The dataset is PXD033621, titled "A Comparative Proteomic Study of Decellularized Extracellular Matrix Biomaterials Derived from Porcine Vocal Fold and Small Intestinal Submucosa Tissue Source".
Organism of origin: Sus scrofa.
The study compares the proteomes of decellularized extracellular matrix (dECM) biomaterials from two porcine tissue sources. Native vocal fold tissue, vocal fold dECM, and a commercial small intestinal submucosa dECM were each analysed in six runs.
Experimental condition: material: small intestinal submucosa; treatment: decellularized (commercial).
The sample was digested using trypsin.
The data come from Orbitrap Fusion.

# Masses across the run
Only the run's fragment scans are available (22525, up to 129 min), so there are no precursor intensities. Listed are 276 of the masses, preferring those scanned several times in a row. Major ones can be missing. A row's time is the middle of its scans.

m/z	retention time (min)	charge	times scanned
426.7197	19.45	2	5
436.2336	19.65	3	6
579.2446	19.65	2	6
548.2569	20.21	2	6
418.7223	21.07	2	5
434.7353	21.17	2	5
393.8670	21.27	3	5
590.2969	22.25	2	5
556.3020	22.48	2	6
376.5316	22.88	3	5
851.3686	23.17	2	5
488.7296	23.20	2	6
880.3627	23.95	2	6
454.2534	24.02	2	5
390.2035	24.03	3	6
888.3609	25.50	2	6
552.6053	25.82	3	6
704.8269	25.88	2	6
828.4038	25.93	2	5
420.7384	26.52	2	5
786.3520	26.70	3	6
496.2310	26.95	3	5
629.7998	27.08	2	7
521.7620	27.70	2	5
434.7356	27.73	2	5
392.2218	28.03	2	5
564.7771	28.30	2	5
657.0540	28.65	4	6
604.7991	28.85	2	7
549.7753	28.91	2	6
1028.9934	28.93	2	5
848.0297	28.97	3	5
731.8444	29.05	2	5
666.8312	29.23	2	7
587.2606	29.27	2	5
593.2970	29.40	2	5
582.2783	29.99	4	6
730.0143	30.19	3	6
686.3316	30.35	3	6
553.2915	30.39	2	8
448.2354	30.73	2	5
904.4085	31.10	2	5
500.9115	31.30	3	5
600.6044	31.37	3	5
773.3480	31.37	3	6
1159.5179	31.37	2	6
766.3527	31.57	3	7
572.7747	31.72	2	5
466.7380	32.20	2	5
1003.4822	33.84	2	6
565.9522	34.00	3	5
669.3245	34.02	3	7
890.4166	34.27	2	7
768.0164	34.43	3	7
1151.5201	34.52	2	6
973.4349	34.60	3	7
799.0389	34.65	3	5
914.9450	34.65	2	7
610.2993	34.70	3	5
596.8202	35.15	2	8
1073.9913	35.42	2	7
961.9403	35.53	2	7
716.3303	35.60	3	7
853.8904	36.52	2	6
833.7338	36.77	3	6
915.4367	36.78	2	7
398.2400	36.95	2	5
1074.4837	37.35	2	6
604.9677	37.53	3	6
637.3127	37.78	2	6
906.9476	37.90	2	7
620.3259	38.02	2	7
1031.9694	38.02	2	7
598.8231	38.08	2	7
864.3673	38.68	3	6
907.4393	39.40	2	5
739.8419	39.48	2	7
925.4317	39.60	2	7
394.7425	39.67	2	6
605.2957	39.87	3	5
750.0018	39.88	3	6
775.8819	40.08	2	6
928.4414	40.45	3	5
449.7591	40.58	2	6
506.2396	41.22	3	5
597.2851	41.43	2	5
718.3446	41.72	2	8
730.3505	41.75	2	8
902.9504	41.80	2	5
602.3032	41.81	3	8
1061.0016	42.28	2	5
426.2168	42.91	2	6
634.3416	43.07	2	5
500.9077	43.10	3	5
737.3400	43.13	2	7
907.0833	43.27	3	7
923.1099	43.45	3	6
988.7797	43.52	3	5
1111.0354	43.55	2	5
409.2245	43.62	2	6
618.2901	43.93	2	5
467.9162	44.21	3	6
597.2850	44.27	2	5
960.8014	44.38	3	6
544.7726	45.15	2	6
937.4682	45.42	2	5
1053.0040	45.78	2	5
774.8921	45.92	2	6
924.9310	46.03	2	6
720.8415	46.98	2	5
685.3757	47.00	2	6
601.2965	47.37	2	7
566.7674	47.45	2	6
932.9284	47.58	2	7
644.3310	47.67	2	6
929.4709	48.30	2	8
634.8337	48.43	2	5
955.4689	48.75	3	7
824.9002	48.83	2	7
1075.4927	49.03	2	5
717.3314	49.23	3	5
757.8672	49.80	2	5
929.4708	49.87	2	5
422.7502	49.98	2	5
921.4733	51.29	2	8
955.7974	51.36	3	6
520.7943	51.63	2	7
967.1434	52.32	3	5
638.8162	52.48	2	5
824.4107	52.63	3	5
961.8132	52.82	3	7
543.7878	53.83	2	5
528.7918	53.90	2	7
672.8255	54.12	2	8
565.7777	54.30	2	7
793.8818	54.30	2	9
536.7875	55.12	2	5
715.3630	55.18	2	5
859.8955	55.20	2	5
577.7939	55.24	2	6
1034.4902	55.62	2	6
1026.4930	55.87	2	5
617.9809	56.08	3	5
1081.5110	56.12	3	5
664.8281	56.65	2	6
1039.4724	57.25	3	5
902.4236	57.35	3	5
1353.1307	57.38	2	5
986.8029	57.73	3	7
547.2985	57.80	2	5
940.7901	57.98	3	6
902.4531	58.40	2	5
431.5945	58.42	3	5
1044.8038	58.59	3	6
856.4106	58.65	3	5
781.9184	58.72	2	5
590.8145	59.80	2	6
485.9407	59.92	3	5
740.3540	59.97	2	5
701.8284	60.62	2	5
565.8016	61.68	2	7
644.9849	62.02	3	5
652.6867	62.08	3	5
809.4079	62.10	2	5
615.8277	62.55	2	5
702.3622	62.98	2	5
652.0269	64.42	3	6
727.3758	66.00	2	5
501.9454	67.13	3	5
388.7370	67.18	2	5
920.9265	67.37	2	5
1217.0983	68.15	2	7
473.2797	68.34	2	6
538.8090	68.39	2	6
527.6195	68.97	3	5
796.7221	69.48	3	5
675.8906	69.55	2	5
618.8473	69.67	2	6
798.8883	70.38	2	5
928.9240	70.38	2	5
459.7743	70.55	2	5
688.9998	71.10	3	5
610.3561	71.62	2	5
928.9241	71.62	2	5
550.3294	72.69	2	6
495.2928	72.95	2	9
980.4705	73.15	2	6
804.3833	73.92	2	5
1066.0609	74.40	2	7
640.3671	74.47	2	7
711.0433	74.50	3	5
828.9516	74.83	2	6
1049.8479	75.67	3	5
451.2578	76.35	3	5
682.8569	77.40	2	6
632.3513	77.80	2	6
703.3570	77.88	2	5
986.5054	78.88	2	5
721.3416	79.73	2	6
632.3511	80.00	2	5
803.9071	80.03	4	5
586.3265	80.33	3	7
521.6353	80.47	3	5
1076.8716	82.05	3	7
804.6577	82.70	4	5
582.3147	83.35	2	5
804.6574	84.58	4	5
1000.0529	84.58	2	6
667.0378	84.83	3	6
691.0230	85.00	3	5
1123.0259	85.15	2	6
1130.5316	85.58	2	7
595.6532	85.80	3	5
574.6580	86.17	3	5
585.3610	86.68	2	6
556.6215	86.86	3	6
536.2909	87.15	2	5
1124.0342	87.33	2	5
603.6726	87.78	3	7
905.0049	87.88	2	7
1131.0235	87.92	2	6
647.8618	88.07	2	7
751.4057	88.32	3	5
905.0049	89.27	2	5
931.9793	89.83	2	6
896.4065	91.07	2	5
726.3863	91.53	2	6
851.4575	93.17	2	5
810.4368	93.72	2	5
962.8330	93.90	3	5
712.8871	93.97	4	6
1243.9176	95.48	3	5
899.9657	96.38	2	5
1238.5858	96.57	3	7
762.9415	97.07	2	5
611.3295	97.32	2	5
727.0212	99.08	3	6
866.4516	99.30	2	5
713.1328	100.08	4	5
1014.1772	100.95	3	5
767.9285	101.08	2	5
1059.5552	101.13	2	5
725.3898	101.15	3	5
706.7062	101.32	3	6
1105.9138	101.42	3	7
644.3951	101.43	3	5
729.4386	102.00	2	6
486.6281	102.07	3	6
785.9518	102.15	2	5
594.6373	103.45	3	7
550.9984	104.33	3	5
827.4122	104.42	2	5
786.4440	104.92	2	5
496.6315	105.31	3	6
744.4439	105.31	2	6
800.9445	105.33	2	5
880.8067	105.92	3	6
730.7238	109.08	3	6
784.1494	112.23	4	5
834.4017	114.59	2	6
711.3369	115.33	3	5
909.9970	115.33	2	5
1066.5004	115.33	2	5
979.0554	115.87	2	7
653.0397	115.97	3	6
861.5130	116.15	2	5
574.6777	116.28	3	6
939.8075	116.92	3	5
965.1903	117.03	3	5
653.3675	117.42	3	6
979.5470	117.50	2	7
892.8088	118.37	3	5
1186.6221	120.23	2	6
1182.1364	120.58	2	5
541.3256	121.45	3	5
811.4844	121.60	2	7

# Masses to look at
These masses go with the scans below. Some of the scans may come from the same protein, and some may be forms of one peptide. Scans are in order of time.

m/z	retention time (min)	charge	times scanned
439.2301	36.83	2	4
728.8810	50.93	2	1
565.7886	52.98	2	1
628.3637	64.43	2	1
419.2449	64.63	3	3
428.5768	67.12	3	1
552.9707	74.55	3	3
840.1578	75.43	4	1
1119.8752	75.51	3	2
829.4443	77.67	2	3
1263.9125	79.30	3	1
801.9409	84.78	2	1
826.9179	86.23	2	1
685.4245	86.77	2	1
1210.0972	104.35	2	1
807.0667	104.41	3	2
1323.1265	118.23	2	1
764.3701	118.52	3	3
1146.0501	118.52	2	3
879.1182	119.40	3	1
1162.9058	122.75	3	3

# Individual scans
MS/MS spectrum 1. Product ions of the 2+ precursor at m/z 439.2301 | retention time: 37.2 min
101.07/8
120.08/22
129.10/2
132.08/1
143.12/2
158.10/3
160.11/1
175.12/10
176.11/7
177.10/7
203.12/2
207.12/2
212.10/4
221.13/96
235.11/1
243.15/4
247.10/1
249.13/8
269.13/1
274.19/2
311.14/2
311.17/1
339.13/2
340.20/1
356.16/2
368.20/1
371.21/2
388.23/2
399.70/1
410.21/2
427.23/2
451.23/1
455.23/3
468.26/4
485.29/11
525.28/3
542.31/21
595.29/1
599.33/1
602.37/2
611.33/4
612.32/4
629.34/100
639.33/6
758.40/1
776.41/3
Sequence: TFSGPNVR
Confidence: 99%
Competing matches: none in contention
Protein: Collagen alpha-5(VI) chain (COL6A5, A0A8D1H7U8)
Peaks accounted for:
mz,ion
120.08,imm. F
158.10,y1-NH3+
175.12,y1+
207.12,internal-FS-CO
212.10,internal-PN
221.13,a2+
235.11,internal-FS
243.15,y4++
249.13,b2+
269.13,internal-GPN
274.19,y2+
311.17,internal-PNV
356.16,internal-SGPN
368.20,internal-GPNV
371.21,y3-NH3+
388.23,y3+
468.26,y4-NH3+
485.29,y4+
525.28,y5-NH3+
542.31,y5+
611.33,y6-H2O+
612.32,y6-NH3+
629.34,y6+
758.40,y7-H2O+
776.41,y7+

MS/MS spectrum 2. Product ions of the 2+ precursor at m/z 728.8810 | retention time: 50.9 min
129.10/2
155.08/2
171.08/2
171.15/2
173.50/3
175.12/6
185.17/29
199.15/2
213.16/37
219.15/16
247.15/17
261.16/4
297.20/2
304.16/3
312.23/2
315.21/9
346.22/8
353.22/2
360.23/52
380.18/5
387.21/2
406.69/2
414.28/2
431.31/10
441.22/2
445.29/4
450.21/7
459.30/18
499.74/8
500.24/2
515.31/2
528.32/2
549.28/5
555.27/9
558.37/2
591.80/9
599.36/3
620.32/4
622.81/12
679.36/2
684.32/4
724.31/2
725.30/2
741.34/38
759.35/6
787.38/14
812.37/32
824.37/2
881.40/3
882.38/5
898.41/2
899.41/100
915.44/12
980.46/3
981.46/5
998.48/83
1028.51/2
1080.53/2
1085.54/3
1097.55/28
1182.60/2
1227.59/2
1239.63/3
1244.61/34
Sequence: VIFVVSAGENHER
Confidence: 99%
Competing matches: none in contention
Protein: Collagen alpha-5(VI) chain (COL6A5, A0A8D1H7U8)
Peaks accounted for:
mz,ion
171.15,internal-VV-CO
175.12,y1+
185.17,a2+
199.15,internal-VV
213.16,b2+
219.15,internal-FV-CO
247.15,internal-FV
261.16,internal-IF
304.16,y2+
346.22,internal-FVV
360.23,b3+
406.69,y7++
431.31,a4+
441.22,y3+
450.21,y8++
459.30,b4+
499.74,y9++
549.28,y10++
555.27,y4+
558.37,b5+
622.81,y11++
679.36,y12++
684.32,y5+
724.31,y6-NH3+
741.34,y6+
812.37,y7+
881.40,y8-H2O+
882.38,y8-NH3+
899.41,y8+
980.46,y9-H2O+
981.46,y9-NH3+
998.48,y9+
1080.53,y10-NH3+
1097.55,y10+
1227.59,y11-NH3+
1244.61,y11+

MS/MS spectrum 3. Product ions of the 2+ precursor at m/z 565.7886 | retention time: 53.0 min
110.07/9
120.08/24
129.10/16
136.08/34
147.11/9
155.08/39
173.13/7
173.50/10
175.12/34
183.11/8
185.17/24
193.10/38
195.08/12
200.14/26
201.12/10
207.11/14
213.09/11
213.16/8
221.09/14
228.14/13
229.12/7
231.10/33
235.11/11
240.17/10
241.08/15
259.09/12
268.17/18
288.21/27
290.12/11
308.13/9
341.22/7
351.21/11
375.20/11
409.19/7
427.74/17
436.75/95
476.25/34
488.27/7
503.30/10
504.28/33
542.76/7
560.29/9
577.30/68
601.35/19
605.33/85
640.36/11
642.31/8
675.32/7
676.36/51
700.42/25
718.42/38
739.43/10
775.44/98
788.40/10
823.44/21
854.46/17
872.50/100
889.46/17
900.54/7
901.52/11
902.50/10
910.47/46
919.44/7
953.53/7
Sequence: EEPGLTSELR
Confidence: 99%
Competing matches: none in contention
Protein: Collagen alpha-5(VI) chain (COL6A5, A0A8D1H7U8)
Peaks accounted for:
mz,ion
155.08,internal-PG
175.12,y1+
231.10,a2+
241.08,b2-H2O+
259.09,b2+
268.17,internal-PGL
288.21,y2+
427.74,y8-H2O++
436.75,y8++
504.28,y4+
605.33,y5+
718.42,y6+
775.44,y7+
872.50,y8+

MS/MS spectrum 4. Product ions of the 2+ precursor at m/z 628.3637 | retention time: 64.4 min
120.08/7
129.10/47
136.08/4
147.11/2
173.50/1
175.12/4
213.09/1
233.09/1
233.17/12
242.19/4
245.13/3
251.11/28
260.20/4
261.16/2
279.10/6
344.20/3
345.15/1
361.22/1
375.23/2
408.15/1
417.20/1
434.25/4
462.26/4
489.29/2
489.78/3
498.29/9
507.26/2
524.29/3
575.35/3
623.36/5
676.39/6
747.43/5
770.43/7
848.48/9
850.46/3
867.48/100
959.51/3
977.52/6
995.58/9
Sequence: FLKPFVYSVR
Confidence: 99%
Competing matches: none in contention
Protein: Collagen alpha-5(VI) chain (COL6A5, A0A8D1H7U8)
Peaks accounted for:
mz,ion
120.08,imm. F
136.08,imm. Y
175.12,y1+
233.09,internal-YS-H2O
233.17,a2+
242.19,internal-LK
245.13,internal-PF
251.11,internal-YS
261.16,b2+
344.20,internal-PFV
361.22,y3+
434.25,y7++
489.29,y8-H2O++
489.78,y8-NH3++
498.29,y8++
507.26,y4-NH3+
524.29,y4+
623.36,y5+
770.43,y6+
850.46,y7-NH3+
867.48,y7+
995.58,y8+
Likely co-fragmented peptide: DYETATLSDIK/2 at m/z 628.31, with y1+ 147.11, y2+ 260.20, b2+ 279.10, y3+ 375.23, b3+ 408.15, y4+ 462.26, y5+ 575.35, y6+ 676.39, y7+ 747.43, y8+ 848.48, y9+ 977.52

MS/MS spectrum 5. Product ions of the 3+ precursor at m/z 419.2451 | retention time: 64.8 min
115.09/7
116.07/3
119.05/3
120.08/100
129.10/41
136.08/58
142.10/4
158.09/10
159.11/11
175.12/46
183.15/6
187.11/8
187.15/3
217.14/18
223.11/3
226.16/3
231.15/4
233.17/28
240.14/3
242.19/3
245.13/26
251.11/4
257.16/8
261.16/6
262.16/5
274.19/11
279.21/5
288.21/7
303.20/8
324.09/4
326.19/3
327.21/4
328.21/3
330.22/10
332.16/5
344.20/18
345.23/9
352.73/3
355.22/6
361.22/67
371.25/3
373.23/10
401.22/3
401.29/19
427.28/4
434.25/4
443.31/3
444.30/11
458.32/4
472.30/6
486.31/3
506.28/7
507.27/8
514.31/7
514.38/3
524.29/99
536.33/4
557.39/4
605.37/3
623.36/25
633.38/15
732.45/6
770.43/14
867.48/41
The same neutral mass as scan 4, at another charge and at about the same time. Recurring here: scan 4's b2+, y1+, y3+, y4+, y5+, y6+, y7+ and y7++.
Sequence: FLKPFVYSVR
Confidence: 99%
Competing matches: none in contention
Protein: Collagen alpha-5(VI) chain (COL6A5, A0A8D1H7U8)
Peaks accounted for:
mz,ion
120.08,imm. F
136.08,imm. Y
158.09,y1-NH3+
159.11,internal-SV-CO
175.12,y1+
187.11,internal-SV
217.14,internal-PF-CO
223.11,internal-YS-CO
226.16,internal-KP
233.17,a2+
242.19,internal-LK
245.13,internal-PF
251.11,internal-YS
257.16,y2-NH3+
261.16,b2+
274.19,y2+
344.20,y3-NH3+
361.22,y3+
371.25,b3-H2O+
373.23,internal-KPF
434.25,y7++
458.32,a4+
472.30,internal-KPFV
486.31,b4+
506.28,y4-H2O+
507.27,y4-NH3+
524.29,y4+
623.36,y5+
633.38,b5+
732.45,b6+
770.43,y6+
867.48,y7+

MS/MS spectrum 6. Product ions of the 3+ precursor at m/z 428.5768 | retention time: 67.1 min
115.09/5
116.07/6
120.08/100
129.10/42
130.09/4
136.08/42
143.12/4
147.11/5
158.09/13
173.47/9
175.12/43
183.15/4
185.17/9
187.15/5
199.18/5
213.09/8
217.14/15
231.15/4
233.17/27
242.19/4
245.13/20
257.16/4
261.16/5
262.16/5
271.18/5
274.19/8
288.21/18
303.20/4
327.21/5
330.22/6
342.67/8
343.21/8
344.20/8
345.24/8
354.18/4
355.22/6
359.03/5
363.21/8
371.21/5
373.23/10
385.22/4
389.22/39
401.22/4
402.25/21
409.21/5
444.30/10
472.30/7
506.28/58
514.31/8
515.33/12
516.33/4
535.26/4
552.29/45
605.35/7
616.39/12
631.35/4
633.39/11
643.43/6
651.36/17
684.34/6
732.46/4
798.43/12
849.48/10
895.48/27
Compared with scan 5, this peptide measures about 28.00 Da heavier. The peaks in common include scan 5's b2+, b5+, b6+, y1+ and y2+. Shifted by that mass: scan 5's y3+ to 389.22, y4+ to 552.29, y5+ to 651.36, y6+ to 798.43, y7+ to 895.48.
Sequence: FLKPFVYS[Formyl]VR
Confidence: 90%
Competing matches: none in contention
Protein: Collagen alpha-5(VI) chain (COL6A5, A0A8D1H7U8)
Peaks accounted for:
mz,ion
120.08,imm. F
136.08,imm. Y
158.09,y1-NH3+
175.12,y1+
217.14,internal-PF-CO
233.17,a2+
242.19,internal-LK
245.13,internal-PF
257.16,y2-NH3+
261.16,b2+
274.19,y2+
344.20,internal-PFV
371.21,y3-H2O+
373.23,internal-KPF
389.22,y3+
472.30,internal-KPFV
535.26,y4-NH3+
552.29,y4+
633.39,b5+
651.36,y5+
732.46,b6+
798.43,y6+
895.48,y7+

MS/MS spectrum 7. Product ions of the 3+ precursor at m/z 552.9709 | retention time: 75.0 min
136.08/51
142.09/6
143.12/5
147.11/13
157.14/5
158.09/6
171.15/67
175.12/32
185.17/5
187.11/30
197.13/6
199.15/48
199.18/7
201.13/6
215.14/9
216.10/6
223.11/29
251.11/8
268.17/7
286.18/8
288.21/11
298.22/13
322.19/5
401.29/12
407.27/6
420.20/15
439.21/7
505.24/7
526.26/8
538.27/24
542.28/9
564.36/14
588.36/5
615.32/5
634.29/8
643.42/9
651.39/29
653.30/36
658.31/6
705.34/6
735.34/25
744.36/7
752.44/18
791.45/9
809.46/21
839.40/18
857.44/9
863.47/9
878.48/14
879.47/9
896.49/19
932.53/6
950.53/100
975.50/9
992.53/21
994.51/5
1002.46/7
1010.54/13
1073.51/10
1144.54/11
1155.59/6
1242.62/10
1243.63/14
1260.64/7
Sequence: VVVVSYNSGTSYLIR
Confidence: 99%
Competing matches: none in contention
Protein: Collagen alpha-5(VI) chain (COL6A5, A0A8D1H7U8)
Peaks accounted for:
mz,ion
136.08,imm. Y
158.09,y1-NH3+
171.15,a2+
175.12,y1+
187.11,internal-VS
199.15,b2+
223.11,internal-SY-CO
251.11,internal-SY
268.17,internal-VVS-H2O
286.18,internal-VVS
288.21,y2+
298.22,b3+
401.29,y3+
564.36,y4+
651.39,y5+
752.44,y6+
791.45,y7-H2O+
809.46,y7+
878.48,y8-H2O+
879.47,y8-NH3+
896.49,y8+
992.53,y9-H2O+
1010.54,y9+
1155.59,y10-H2O+
1242.62,y11-H2O+
1243.63,y11-H2O+ iso1
1260.64,y11+

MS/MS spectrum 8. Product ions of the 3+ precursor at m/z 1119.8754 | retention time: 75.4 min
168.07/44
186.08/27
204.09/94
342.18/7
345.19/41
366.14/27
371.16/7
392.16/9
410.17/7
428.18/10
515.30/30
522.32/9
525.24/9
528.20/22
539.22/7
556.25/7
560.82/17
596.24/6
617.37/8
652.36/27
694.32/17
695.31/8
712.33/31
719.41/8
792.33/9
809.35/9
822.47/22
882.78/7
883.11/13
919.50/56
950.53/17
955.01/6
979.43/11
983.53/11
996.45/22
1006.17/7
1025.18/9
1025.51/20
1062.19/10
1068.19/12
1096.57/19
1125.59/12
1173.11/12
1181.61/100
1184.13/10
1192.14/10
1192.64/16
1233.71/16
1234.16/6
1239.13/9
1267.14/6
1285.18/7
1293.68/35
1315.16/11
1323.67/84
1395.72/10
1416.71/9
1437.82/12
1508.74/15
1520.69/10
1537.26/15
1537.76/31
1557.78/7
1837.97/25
Sequence: GVQGPSGEP[Oxidation]GNP[Oxidation]GPEGAP[Oxidation]GTEGFIGLQGLHGLP[Oxidation]GR
Confidence: 75%
Competing matches: anything else (25%)
Protein: Collagen alpha-5(VI) chain (COL6A5, A0A8D1H7U8), if the peptide is right
Peaks accounted for:
mz,ion
342.18,b4+
345.19,y3+
371.16,internal-PSGE
515.30,y5+
525.24,internal-P[Oxidation]GPEGA
560.82,y11++
617.37,y12++
652.36,y6+
694.32,b8-H2O+
695.31,b8-NH3+
719.41,y14++
822.47,y8+
919.50,y18++
950.53,y9+
955.01,y19++
979.43,b11-NH3+
983.53,y20++
996.45,b11+
1025.18,y32+++
1025.51,y32+++ iso1
1096.57,y22++
1173.11,y24-NH3++
1181.61,y24++
1267.14,y26++
1315.16,y27-NH3++
1323.67,y27++
1416.71,y29++
1437.82,y14+
1508.74,y31++
1520.69,b17+
1537.26,y32++
1537.76,y32++ iso1
1837.97,y18+

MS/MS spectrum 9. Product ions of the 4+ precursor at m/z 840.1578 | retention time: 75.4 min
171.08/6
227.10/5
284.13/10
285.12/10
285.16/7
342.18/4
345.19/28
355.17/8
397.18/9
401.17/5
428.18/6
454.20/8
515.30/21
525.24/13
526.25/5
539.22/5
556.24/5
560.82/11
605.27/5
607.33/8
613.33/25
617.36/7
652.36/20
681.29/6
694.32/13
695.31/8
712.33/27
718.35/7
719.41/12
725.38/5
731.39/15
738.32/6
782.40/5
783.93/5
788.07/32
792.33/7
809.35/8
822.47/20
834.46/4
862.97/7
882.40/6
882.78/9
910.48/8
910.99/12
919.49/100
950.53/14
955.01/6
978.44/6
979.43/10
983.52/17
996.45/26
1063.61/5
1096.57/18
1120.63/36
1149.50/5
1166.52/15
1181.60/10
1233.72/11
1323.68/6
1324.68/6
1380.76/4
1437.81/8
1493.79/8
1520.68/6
Sequence: GVQGPSGEP[Oxidation]GNP[Oxidation]GPEGAP[Oxidation]GTEGFIGLQGLHGLP[Oxidation]GR
Confidence: 70%
Competing matches: anything else (30%)
Protein: Collagen alpha-5(VI) chain (COL6A5, A0A8D1H7U8), if the peptide is right
Peaks accounted for:
mz,ion
171.08,internal-P[Oxidation]G
227.10,internal-PE
284.13,internal-GPE
285.12,internal-P[Oxidation]GN
285.16,b3+
342.18,b4+
345.19,y3+
355.17,internal-PEGA
397.18,internal-P[Oxidation]GPE
401.17,internal-P[Oxidation]GTE
454.20,internal-P[Oxidation]GPEG
515.30,y5+
525.24,internal-P[Oxidation]GPEGA
560.82,y11++
605.27,internal-P[Oxidation]GTEGF
613.33,y18+++
617.36,y12++
652.36,y6+
694.32,b8-H2O+
695.31,b8-NH3+
712.33,b8+
719.41,y14++
731.39,y22+++
783.93,y15++
788.07,y24+++
822.47,y8+
834.46,y16++
862.97,y17++
882.40,b10+
882.78,y27+++
910.48,y18-H2O++
910.99,y18-NH3++
919.49,y18++
950.53,y9+
955.01,y19++
978.44,b11-H2O+
979.43,b11-NH3+
983.52,y20++
996.45,b11+
1063.61,y10+
1096.57,y22++
1120.63,y11+
1149.50,b13-NH3+
1166.52,b13+
1181.60,y24++
1233.72,y12+
1437.81,y14+
1520.68,b17+

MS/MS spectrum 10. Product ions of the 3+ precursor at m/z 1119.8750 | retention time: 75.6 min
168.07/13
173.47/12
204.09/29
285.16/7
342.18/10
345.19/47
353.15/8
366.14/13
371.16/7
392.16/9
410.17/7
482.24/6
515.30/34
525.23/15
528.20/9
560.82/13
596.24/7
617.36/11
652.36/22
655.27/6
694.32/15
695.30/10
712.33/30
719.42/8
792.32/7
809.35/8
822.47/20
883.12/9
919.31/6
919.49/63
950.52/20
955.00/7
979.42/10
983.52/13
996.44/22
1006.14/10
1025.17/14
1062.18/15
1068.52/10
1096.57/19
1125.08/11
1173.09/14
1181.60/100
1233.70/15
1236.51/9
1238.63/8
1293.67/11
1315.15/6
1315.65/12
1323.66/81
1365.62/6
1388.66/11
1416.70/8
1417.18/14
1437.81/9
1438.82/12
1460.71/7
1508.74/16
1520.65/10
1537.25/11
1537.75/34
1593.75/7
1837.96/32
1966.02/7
Sequence: GVQGPSGEP[Oxidation]GNP[Oxidation]GPEGAP[Oxidation]GTEGFIGLQGLHGLP[Oxidation]GR
Confidence: 70%
Competing matches: anything else (30%)
Protein: Collagen alpha-5(VI) chain (COL6A5, A0A8D1H7U8), if the peptide is right
Peaks accounted for:
mz,ion
285.16,b3+
342.18,b4+
345.19,y3+
371.16,internal-PSGE
515.30,y5+
525.23,internal-P[Oxidation]GPEGA
560.82,y11++
617.36,y12++
652.36,y6+
694.32,b8-H2O+
695.30,b8-NH3+
712.33,b8+
719.42,y14++
822.47,y8+
919.49,y18++
950.52,y9+
955.00,y19++
979.42,b11-NH3+
983.52,y20++
996.44,b11+
1025.17,y32+++
1096.57,y22++
1125.08,y23++
1173.09,y24-NH3++
1181.60,y24++
1233.70,y12+
1238.63,y25++
1315.15,y27-NH3++
1315.65,y27-NH3++ iso1
1323.66,y27++
1416.70,y29++
1437.81,y14+
1438.82,y14+ iso1
1508.74,y31++
1520.65,b17+
1537.25,y32++
1537.75,y32++ iso1
1837.96,y18+
1966.02,y20+

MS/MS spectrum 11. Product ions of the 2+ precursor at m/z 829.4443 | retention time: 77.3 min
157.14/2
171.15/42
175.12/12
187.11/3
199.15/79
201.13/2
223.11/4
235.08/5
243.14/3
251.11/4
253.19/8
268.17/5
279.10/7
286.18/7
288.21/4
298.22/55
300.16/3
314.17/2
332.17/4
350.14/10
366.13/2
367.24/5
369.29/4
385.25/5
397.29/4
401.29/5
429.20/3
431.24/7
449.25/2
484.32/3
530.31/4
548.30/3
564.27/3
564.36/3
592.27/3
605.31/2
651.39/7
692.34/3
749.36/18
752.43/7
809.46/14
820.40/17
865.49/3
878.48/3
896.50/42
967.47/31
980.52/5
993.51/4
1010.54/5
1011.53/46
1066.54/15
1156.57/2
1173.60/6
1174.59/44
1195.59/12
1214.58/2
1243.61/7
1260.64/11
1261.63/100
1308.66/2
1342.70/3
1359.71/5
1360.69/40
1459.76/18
Compared with scan 7, the neutral mass is about 0.98 Da heavier. Recurring here: scan 7's b3+, y1+, y2+, y3+, y4+, y5+, y7+ and y8+. Moved by the same mass: that scan's y9+ to 1011.53, y11+ to 1261.63.
Sequence: VVVVSYN[Deamidated]SGTSYLIR
Confidence: 99%
Competing matches: none in contention
Protein: Collagen alpha-5(VI) chain (COL6A5, A0A8D1H7U8)
Peaks accounted for:
mz,ion
171.15,a2+
175.12,y1+
187.11,internal-VS
199.15,b2+
223.11,internal-SY-CO
251.11,internal-SY
268.17,internal-VVS-H2O
279.10,internal-YN[Deamidated]
286.18,internal-VVS
288.21,y2+
298.22,b3+
366.13,internal-SYN[Deamidated]
369.29,a4+
385.25,internal-VVVS
397.29,b4+
401.29,y3+
449.25,internal-VVSY
484.32,b5+
564.36,y4+
651.39,y5+
809.46,y7+
878.48,y8-H2O+
896.50,y8+
993.51,y9-H2O+
1011.53,y9+
1174.59,y10+
1243.61,y11-H2O+
1261.63,y11+
1360.69,y12+
1459.76,y13+

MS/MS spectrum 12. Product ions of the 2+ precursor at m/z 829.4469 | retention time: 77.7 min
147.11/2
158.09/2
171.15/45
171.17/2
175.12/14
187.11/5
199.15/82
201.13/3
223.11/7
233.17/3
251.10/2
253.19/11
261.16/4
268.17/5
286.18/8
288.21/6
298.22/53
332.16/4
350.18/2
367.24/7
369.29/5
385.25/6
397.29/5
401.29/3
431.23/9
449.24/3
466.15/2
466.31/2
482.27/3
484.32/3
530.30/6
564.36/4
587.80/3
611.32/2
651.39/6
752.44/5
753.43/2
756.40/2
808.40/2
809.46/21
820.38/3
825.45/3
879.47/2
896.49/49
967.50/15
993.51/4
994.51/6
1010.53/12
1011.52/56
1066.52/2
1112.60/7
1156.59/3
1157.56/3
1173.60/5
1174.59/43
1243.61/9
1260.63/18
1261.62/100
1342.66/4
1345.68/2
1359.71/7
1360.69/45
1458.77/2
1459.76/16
Same precursor as scan 11 and at about the same time. Shared peaks include scan 11's y5+, y7+, y8+, y9+, y10+, y11+, y12+ and y13+.
Sequence: VVVVSYN[Deamidated]SGTSYLIR
Confidence: 99%
Competing matches: none in contention
Protein: Collagen alpha-5(VI) chain (COL6A5, A0A8D1H7U8)
Peaks accounted for:
mz,ion
158.09,y1-NH3+
171.15,a2+
175.12,y1+
187.11,internal-VS
199.15,b2+
223.11,internal-SY-CO
251.10,internal-SY
268.17,internal-VVS-H2O
286.18,internal-VVS
288.21,y2+
298.22,b3+
332.16,internal-VSY-H2O
350.18,internal-VSY
369.29,a4+
385.25,internal-VVVS
397.29,b4+
401.29,y3+
449.24,internal-VVSY
466.31,b5-H2O+
484.32,b5+
564.36,y4+
587.80,y10++
651.39,y5+
752.44,y6+
809.46,y7+
879.47,y8-NH3+
896.49,y8+
993.51,y9-H2O+
1011.52,y9+
1156.59,y10-H2O+
1157.56,y10-NH3+
1174.59,y10+
1243.61,y11-H2O+
1261.62,y11+
1360.69,y12+
1459.76,y13+

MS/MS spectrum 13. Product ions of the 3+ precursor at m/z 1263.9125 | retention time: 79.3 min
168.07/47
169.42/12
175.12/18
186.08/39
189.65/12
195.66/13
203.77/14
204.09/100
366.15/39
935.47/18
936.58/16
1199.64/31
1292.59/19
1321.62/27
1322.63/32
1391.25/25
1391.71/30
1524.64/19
Sequence: unidentified

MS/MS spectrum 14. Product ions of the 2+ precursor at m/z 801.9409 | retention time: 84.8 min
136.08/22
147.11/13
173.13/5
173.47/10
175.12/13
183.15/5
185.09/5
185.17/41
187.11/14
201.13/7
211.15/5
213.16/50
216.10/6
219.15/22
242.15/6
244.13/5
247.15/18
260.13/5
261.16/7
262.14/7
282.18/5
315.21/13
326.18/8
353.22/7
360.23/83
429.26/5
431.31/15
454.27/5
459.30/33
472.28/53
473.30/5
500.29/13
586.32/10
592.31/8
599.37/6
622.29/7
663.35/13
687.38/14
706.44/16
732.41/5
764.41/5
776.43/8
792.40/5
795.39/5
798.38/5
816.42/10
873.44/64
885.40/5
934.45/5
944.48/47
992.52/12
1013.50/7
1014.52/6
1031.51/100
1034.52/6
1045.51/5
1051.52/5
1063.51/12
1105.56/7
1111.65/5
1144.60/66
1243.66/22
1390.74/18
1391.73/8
Sequence: VIFVISAGETNPLDK
Confidence: 99%
Competing matches: none in contention
Protein: Collagen alpha-5(VI) chain (COL6A5, A0A8D1H7U8)
Peaks accounted for:
mz,ion
147.11,y1+
173.13,internal-IS-CO
183.15,internal-PL-CO
185.17,a2+
201.13,internal-IS
211.15,internal-PL
213.16,b2+
216.10,internal-TN
219.15,internal-FV-CO
244.13,y2-H2O+
247.15,internal-FV
261.16,internal-IF
262.14,y2+
326.18,internal-PLD
360.23,b3+
431.31,a4+
454.27,y4-H2O+
459.30,b4+
472.28,y4+
586.32,y5+
687.38,y6+
816.42,y7+
873.44,y8+
944.48,y9+
1013.50,y10-H2O+
1031.51,y10+
1144.60,y11+
1243.66,y12+
1390.74,y13+

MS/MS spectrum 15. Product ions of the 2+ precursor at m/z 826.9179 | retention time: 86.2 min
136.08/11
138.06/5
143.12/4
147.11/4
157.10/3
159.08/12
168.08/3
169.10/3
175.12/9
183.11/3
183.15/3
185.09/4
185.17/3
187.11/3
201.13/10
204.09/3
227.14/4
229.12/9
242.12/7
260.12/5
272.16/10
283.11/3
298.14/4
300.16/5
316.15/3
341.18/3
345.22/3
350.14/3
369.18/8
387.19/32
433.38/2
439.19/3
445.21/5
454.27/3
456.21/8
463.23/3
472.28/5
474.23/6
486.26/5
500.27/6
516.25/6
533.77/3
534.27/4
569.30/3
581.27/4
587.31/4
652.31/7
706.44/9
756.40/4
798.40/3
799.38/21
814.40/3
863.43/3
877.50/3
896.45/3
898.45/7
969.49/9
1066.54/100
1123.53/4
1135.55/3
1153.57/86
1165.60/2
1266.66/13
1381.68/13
Sequence: SALDISPAVFAYNER
Confidence: 99%
Competing matches: none in contention
Protein: Collagen alpha-5(VI) chain (COL6A5, A0A8D1H7U8)
Peaks accounted for:
mz,ion
136.08,imm. Y
157.10,internal-SP-CO
159.08,b2+
169.10,internal-PA
175.12,y1+
183.11,internal-IS-H2O
185.09,internal-SP
201.13,internal-IS
229.12,internal-LD
272.16,b3+
298.14,internal-DIS-H2O
300.16,internal-ALD
316.15,internal-DIS
369.18,b4-H2O+
387.19,b4+
472.28,a5+
500.27,b5+
533.77,y9++
534.27,y9++ iso1
569.30,b6-H2O+
581.27,y4+
587.31,b6+
652.31,y5+
799.38,y6+
898.45,y7+
969.49,y8+
1066.54,y9+
1153.57,y10+
1266.66,y11+
1381.68,y12+

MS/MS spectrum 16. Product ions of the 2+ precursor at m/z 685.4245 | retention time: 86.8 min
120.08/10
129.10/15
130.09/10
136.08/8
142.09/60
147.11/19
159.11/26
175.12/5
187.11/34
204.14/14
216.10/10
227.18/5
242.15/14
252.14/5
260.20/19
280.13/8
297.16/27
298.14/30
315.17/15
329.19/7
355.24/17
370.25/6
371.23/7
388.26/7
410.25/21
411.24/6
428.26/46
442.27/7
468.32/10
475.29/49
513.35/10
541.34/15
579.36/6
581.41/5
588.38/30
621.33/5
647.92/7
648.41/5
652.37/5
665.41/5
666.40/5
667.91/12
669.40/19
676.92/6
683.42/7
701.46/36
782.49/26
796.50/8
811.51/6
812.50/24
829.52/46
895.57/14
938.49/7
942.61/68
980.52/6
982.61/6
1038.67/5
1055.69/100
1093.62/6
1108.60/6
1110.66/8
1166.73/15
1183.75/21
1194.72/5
Sequence: K[Carboxymethyl]QLLQLLSQIK
Confidence: 75%
Competing matches: anything else (25%)
Protein: Collagen alpha-5(VI) chain (COL6A5, A0A8D1H7U8), if the peptide is right
Peaks accounted for:
mz,ion
129.10,y1-H2O+
130.09,y1-NH3+
147.11,y1+
159.11,a1+
216.10,internal-SQ
227.18,internal-LL
242.15,internal-QL
260.20,y2+
297.16,b2-H2O+
298.14,b2-NH3+
315.17,b2+
329.19,internal-LSQ
355.24,internal-QLL
370.25,y3-H2O+
371.23,y3-NH3+
388.26,y3+
410.25,b3-H2O+
428.26,b3+
442.27,internal-QLLS
468.32,internal-LLQL
475.29,y4+
513.35,a4+
541.34,b4+
588.38,y5+
652.37,b5-NH3+
669.40,b5+
676.92,parent-NH3++
701.46,y6+
782.49,b6+
811.51,y7-H2O+
812.50,y7-NH3+
829.52,y7+
895.57,b7+
942.61,y8+
982.61,b8+
1038.67,y9-NH3+
1055.69,y9+
1110.66,b9+
1166.73,y10-NH3+
1183.75,y10+

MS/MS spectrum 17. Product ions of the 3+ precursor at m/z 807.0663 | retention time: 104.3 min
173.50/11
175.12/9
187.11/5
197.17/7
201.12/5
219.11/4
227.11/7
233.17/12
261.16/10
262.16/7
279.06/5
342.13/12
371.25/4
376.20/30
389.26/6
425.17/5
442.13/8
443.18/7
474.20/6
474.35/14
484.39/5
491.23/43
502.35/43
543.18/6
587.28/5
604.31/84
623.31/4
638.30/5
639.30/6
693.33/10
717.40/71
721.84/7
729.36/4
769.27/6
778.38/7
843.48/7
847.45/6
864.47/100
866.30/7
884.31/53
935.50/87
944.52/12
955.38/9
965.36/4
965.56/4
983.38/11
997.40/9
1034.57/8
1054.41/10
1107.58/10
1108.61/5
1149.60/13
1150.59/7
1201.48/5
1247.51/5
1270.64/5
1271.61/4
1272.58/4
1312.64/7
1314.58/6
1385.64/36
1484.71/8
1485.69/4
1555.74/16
Sequence: KIFLPEDTYM[Dioxidation]DVAFLLDNSR
Confidence: 90%
Competing matches: none in contention
Protein: Collagen alpha-5(VI) chain (COL6A5, A0A8D1H7U8)
Peaks accounted for:
mz,ion
175.12,y1+
219.11,internal-AF
227.11,internal-PE
233.17,internal-IF-CO
261.16,internal-IF
262.16,y2+
342.13,internal-PED
371.25,b3-H2O+
376.20,y3+
389.26,b3+
442.13,internal-YM[Dioxidation]D
443.18,internal-PEDT
474.20,y4-NH3+
474.35,a4+
491.23,y4+
502.35,b4+
543.18,internal-DTYM[Dioxidation]
587.28,y5-NH3+
604.31,y5+
693.33,b11++
717.40,y6+
769.27,internal-PEDTYM[Dioxidation]
778.38,b13++
843.48,b7+
864.47,y7+
935.50,y8+
944.52,b8+
1034.57,y9+
1107.58,b9+
1149.60,y10+
1312.64,y11+
1385.64,b11+
1484.71,b12+
1555.74,b13+

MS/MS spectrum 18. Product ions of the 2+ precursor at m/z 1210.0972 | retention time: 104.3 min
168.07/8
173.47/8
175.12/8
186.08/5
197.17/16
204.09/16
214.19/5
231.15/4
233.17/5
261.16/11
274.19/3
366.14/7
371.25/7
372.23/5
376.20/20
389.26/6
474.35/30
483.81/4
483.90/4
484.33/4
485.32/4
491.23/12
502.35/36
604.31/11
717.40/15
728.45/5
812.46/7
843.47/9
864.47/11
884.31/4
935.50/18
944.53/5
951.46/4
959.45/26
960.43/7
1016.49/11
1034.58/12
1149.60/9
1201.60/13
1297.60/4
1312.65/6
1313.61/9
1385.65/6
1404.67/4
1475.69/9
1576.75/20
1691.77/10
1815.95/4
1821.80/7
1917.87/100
The same neutral mass as scan 17, at another charge and at about the same time. Recurring here: scan 17's y4+, y5+, y6+, y7+, y8+, y9+, y10+ and y11+.
Sequence: KIFLPEDTYM[Dioxidation]DVAFLLDNSR
Confidence: 90%
Competing matches: none in contention
Protein: Collagen alpha-5(VI) chain (COL6A5, A0A8D1H7U8)
Peaks accounted for:
mz,ion
175.12,y1+
214.19,a2+
233.17,internal-IF-CO
261.16,internal-IF
371.25,b3-H2O+
372.23,b3-NH3+
376.20,y3+
389.26,b3+
474.35,a4+
484.33,b4-H2O+
485.32,b4-NH3+
491.23,y4+
502.35,b4+
604.31,y5+
717.40,y6+
728.45,b6+
843.47,b7+
864.47,y7+
935.50,y8+
944.53,b8+
959.45,y16++
1034.58,y9+
1149.60,y10+
1201.60,parent-NH3++
1312.65,y11+
1385.65,b11+
1475.69,y12+
1576.75,y13+
1691.77,y14+
1917.87,y16+

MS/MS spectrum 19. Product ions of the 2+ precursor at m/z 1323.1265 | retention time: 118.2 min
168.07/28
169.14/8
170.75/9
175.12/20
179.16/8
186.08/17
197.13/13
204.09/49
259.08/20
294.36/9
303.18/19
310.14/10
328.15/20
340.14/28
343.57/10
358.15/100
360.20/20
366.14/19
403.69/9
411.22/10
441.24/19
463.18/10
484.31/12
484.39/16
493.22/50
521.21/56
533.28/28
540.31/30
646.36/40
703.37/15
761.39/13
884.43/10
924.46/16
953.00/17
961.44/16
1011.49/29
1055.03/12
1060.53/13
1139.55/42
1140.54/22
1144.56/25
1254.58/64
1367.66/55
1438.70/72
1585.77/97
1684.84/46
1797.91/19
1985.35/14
Sequence: C[Carboxymethyl]PVYPTELVFALDQSYDITEQR
Confidence: 99%
Competing matches: none in contention
Protein: Collagen alpha-5(VI) chain (COL6A5, A0A8D1H7U8)
Peaks accounted for:
mz,ion
169.14,internal-PV-CO
175.12,y1+
197.13,internal-PV
259.08,b2+
303.18,y2+
310.14,internal-PTE-H2O
328.15,internal-PTE
340.14,b3-H2O+
358.15,b3+
360.20,internal-PVY
441.24,internal-PTEL
493.22,a4+
521.21,b4+
533.28,y4+
540.31,internal-PTELV
646.36,y5+
761.39,y6+
924.46,y7+
961.44,b8+
1011.49,y8+
1060.53,b9+
1139.55,y9+
1144.56,y19++
1254.58,y10+
1367.66,y11+
1438.70,y12+
1585.77,y13+
1684.84,y14+
1797.91,y15+

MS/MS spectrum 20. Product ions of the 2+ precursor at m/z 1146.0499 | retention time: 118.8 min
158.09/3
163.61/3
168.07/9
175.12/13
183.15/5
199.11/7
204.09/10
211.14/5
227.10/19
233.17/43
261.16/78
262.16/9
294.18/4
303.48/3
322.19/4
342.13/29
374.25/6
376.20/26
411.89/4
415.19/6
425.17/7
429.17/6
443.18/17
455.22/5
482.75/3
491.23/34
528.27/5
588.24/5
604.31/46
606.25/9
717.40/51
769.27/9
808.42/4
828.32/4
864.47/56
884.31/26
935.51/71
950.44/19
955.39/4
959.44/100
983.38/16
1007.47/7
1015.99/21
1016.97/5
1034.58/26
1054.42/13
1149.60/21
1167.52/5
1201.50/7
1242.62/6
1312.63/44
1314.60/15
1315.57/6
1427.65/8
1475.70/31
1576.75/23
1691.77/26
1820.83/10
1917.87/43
Relative to scan 17, the neutral mass is about 128.09 Da lighter. Shared peaks include that scan's y4+, y5+, y6+, y7+, y8+, y9+, y10+ and y11+. Moved by the same mass: that scan's b3+ to 261.16 (b2+ here), b4+ to 374.25 (b3+ here), b13+ to 1427.65 (b12+ here).
Sequence: IFLPEDTYM[Dioxidation]DVAFLLDNSR
Confidence: 90%
Competing matches: none in contention
Protein: Collagen alpha-5(VI) chain (COL6A5, A0A8D1H7U8)
Peaks accounted for:
mz,ion
158.09,y1-NH3+
175.12,y1+
199.11,internal-PE-CO
227.10,internal-PE
233.17,a2+
261.16,b2+
342.13,internal-PED
374.25,b3+
376.20,y3+
443.18,internal-PEDT
455.22,internal-LPED
491.23,y4+
604.31,y5+
606.25,internal-PEDTY
717.40,y6+
864.47,y7+
935.51,y8+
950.44,y16-H2O++
959.44,y16++
1007.47,y17-NH3++
1015.99,y17++
1034.58,y9+
1149.60,y10+
1312.63,y11+
1427.65,b12+
1475.70,y12+
1576.75,y13+
1691.77,y14+
1820.83,y15+
1917.87,y16+

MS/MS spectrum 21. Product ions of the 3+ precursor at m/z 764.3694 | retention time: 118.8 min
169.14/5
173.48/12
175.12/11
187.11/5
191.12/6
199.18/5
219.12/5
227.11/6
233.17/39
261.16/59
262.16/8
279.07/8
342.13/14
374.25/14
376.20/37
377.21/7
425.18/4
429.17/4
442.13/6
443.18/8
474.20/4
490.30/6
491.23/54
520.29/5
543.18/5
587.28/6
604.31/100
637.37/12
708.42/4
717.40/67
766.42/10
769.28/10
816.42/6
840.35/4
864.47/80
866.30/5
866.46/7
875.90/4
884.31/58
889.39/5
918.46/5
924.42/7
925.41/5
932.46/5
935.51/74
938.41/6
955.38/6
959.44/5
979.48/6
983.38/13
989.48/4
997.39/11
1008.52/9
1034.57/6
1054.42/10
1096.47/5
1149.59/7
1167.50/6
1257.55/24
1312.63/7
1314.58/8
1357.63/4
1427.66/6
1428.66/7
Same neutral mass as scan 20, in a different charge state and at about the same time. The peaks in common include scan 20's y4+, y5+, y6+, y7+, y8+, y9+, y11+ and y16++.
Sequence: IFLPEDTYM[Dioxidation]DVAFLLDNSR
Confidence: 90%
Competing matches: none in contention
Protein: Collagen alpha-5(VI) chain (COL6A5, A0A8D1H7U8)
Peaks accounted for:
mz,ion
175.12,y1+
191.12,internal-AF-CO
219.12,internal-AF
227.11,internal-PE
233.17,a2+
261.16,b2+
279.07,internal-M[Dioxidation]D
342.13,internal-PED
374.25,b3+
376.20,y3+
442.13,internal-YM[Dioxidation]D
443.18,internal-PEDT
474.20,y4-NH3+
491.23,y4+
543.18,internal-DTYM[Dioxidation]
587.28,y5-NH3+
604.31,y5+
717.40,y6+
769.28,internal-PEDTYM[Dioxidation]
816.42,b7+
864.47,y7+
935.51,y8+
959.44,y16++
979.48,b8+
1034.57,y9+
1257.55,b10+
1312.63,y11+
1427.66,b12+
1428.66,b12+ iso1

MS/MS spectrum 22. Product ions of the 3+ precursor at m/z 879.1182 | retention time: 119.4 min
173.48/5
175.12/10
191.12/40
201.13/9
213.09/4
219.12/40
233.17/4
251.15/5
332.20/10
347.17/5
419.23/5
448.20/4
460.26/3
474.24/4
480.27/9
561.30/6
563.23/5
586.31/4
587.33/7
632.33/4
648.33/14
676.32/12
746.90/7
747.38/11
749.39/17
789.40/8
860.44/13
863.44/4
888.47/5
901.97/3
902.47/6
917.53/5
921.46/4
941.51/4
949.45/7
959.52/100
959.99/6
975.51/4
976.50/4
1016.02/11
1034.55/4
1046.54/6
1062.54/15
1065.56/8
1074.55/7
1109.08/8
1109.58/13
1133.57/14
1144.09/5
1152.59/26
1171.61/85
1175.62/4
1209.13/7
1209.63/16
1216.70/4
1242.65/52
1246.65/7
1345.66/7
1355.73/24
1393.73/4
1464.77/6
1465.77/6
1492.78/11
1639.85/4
Sequence: AFISSVLDYFHLAPDPLTSTLGDR
Confidence: 99%
Competing matches: none in contention
Protein: Collagen alpha-5(VI) chain (COL6A5, A0A8D1H7U8)
Peaks accounted for:
mz,ion
175.12,y1+
191.12,a2+
201.13,internal-IS
213.09,internal-PD
219.12,b2+
251.15,internal-HL
332.20,b3+
347.17,y3+
419.23,b4+
448.20,internal-YFH
460.26,y4+
480.27,y9++
561.30,y5+
563.23,internal-DYFH
586.31,y11++
587.33,b6-H2O+
648.33,y6+
746.90,y14++
749.39,y7+
901.97,y16++
902.47,y16++ iso1
941.51,y9-H2O+
959.52,y9+
1016.02,y18++
1065.56,y19++
1074.55,y10+
1109.08,y20++
1109.58,y20++ iso1
1144.09,y21-NH3++
1152.59,y21++
1171.61,y11+
1209.13,y22++
1209.63,y22++ iso1
1242.65,y12+
1355.73,y13+
1393.73,b12+
1464.77,b13+
1465.77,b13+ iso1
1492.78,y14+
1639.85,y15+

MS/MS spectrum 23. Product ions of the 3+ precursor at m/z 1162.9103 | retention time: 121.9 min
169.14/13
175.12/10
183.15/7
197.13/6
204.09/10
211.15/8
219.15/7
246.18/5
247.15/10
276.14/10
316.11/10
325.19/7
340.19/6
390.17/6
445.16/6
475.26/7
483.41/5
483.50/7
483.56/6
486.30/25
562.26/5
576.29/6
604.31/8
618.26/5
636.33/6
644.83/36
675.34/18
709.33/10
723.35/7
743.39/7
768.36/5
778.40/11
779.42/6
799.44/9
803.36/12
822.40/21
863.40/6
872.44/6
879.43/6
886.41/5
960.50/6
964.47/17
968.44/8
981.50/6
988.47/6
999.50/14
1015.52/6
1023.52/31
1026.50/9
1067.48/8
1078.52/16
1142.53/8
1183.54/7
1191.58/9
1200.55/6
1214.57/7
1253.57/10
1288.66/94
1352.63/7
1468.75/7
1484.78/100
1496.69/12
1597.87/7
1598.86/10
Sequence: VFLDEAFGFDNTGTFQVLPVPLNGEYEPLEK as its M+1 isotope
Confidence: 98%
Competing matches: none in contention
Protein: Collagen alpha-5(VI) chain (COL6A5, A0A8D1H7U8)
Peaks accounted for:
mz,ion
169.14,internal-PV-CO
183.15,internal-LP-CO
197.13,internal-PV
211.15,internal-LP
219.15,a2+
247.15,b2+
276.14,internal-FQ
316.11,internal-DEA
325.19,internal-PLN
340.19,internal-EPL
390.17,internal-YEP
475.26,b4+
486.30,y4+
604.31,b5+
644.83,y11++
675.34,b6+
778.40,y6+
799.44,y14++
822.40,b7+
879.43,b8+
964.47,y8+
1026.50,b9+
1078.52,y9+
1191.58,y10+
1288.66,y11+
1484.78,y13+
1496.69,b14-H2O+
1597.87,y14+
1598.86,y14+ iso1

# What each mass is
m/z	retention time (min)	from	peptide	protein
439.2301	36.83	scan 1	TFSGPNVR	COL6A5
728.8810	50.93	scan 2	VIFVVSAGENHER	COL6A5
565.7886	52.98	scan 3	EEPGLTSELR	COL6A5
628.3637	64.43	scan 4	FLKPFVYSVR	COL6A5
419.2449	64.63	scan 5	FLKPFVYSVR	COL6A5
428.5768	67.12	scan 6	FLKPFVYS[Formyl]VR	COL6A5
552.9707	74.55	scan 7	VVVVSYNSGTSYLIR	COL6A5
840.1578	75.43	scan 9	GVQGPSGEP[Oxidation]GNP[Oxidation]GPEGAP[Oxidation]GTEGFIGLQGLHGLP[Oxidation]GR (uncertain)	COL6A5, if the peptide is right
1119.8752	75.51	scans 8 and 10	GVQGPSGEP[Oxidation]GNP[Oxidation]GPEGAP[Oxidation]GTEGFIGLQGLHGLP[Oxidation]GR (uncertain)	COL6A5, if the peptide is right
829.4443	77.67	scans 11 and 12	VVVVSYN[Deamidated]SGTSYLIR	COL6A5
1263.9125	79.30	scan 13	unknown	-
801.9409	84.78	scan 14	VIFVISAGETNPLDK	COL6A5
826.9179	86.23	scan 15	SALDISPAVFAYNER	COL6A5
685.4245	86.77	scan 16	K[Carboxymethyl]QLLQLLSQIK (uncertain)	COL6A5, if the peptide is right
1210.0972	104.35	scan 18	KIFLPEDTYM[Dioxidation]DVAFLLDNSR	COL6A5
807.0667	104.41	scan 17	KIFLPEDTYM[Dioxidation]DVAFLLDNSR	COL6A5
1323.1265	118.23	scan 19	C[Carboxymethyl]PVYPTELVFALDQSYDITEQR	COL6A5
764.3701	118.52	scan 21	IFLPEDTYM[Dioxidation]DVAFLLDNSR	COL6A5
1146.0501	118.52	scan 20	IFLPEDTYM[Dioxidation]DVAFLLDNSR	COL6A5
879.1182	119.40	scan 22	AFISSVLDYFHLAPDPLTSTLGDR	COL6A5
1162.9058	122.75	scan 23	VFLDEAFGFDNTGTFQVLPVPLNGEYEPLEK as its M+1 isotope	COL6A5

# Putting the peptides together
- Scans 1, 2, 3, 4, 5, 6, 7, 11, 12, 14, 15, 17, 18, 19, 20, 21, 22 and 23: 12 peptides of Collagen alpha-5(VI) chain (COL6A5, A0A8D1H7U8). These scans cover residues 1745-1766, 1794-1808, 1851-1858, 1883-1928, 1947-1966, 2073-2085, 2145-2154, 2262-2271, 2302-2325 and 2400-2414 of its 2593 residues. Scans 8, 9, 10 and 16 may belong here too.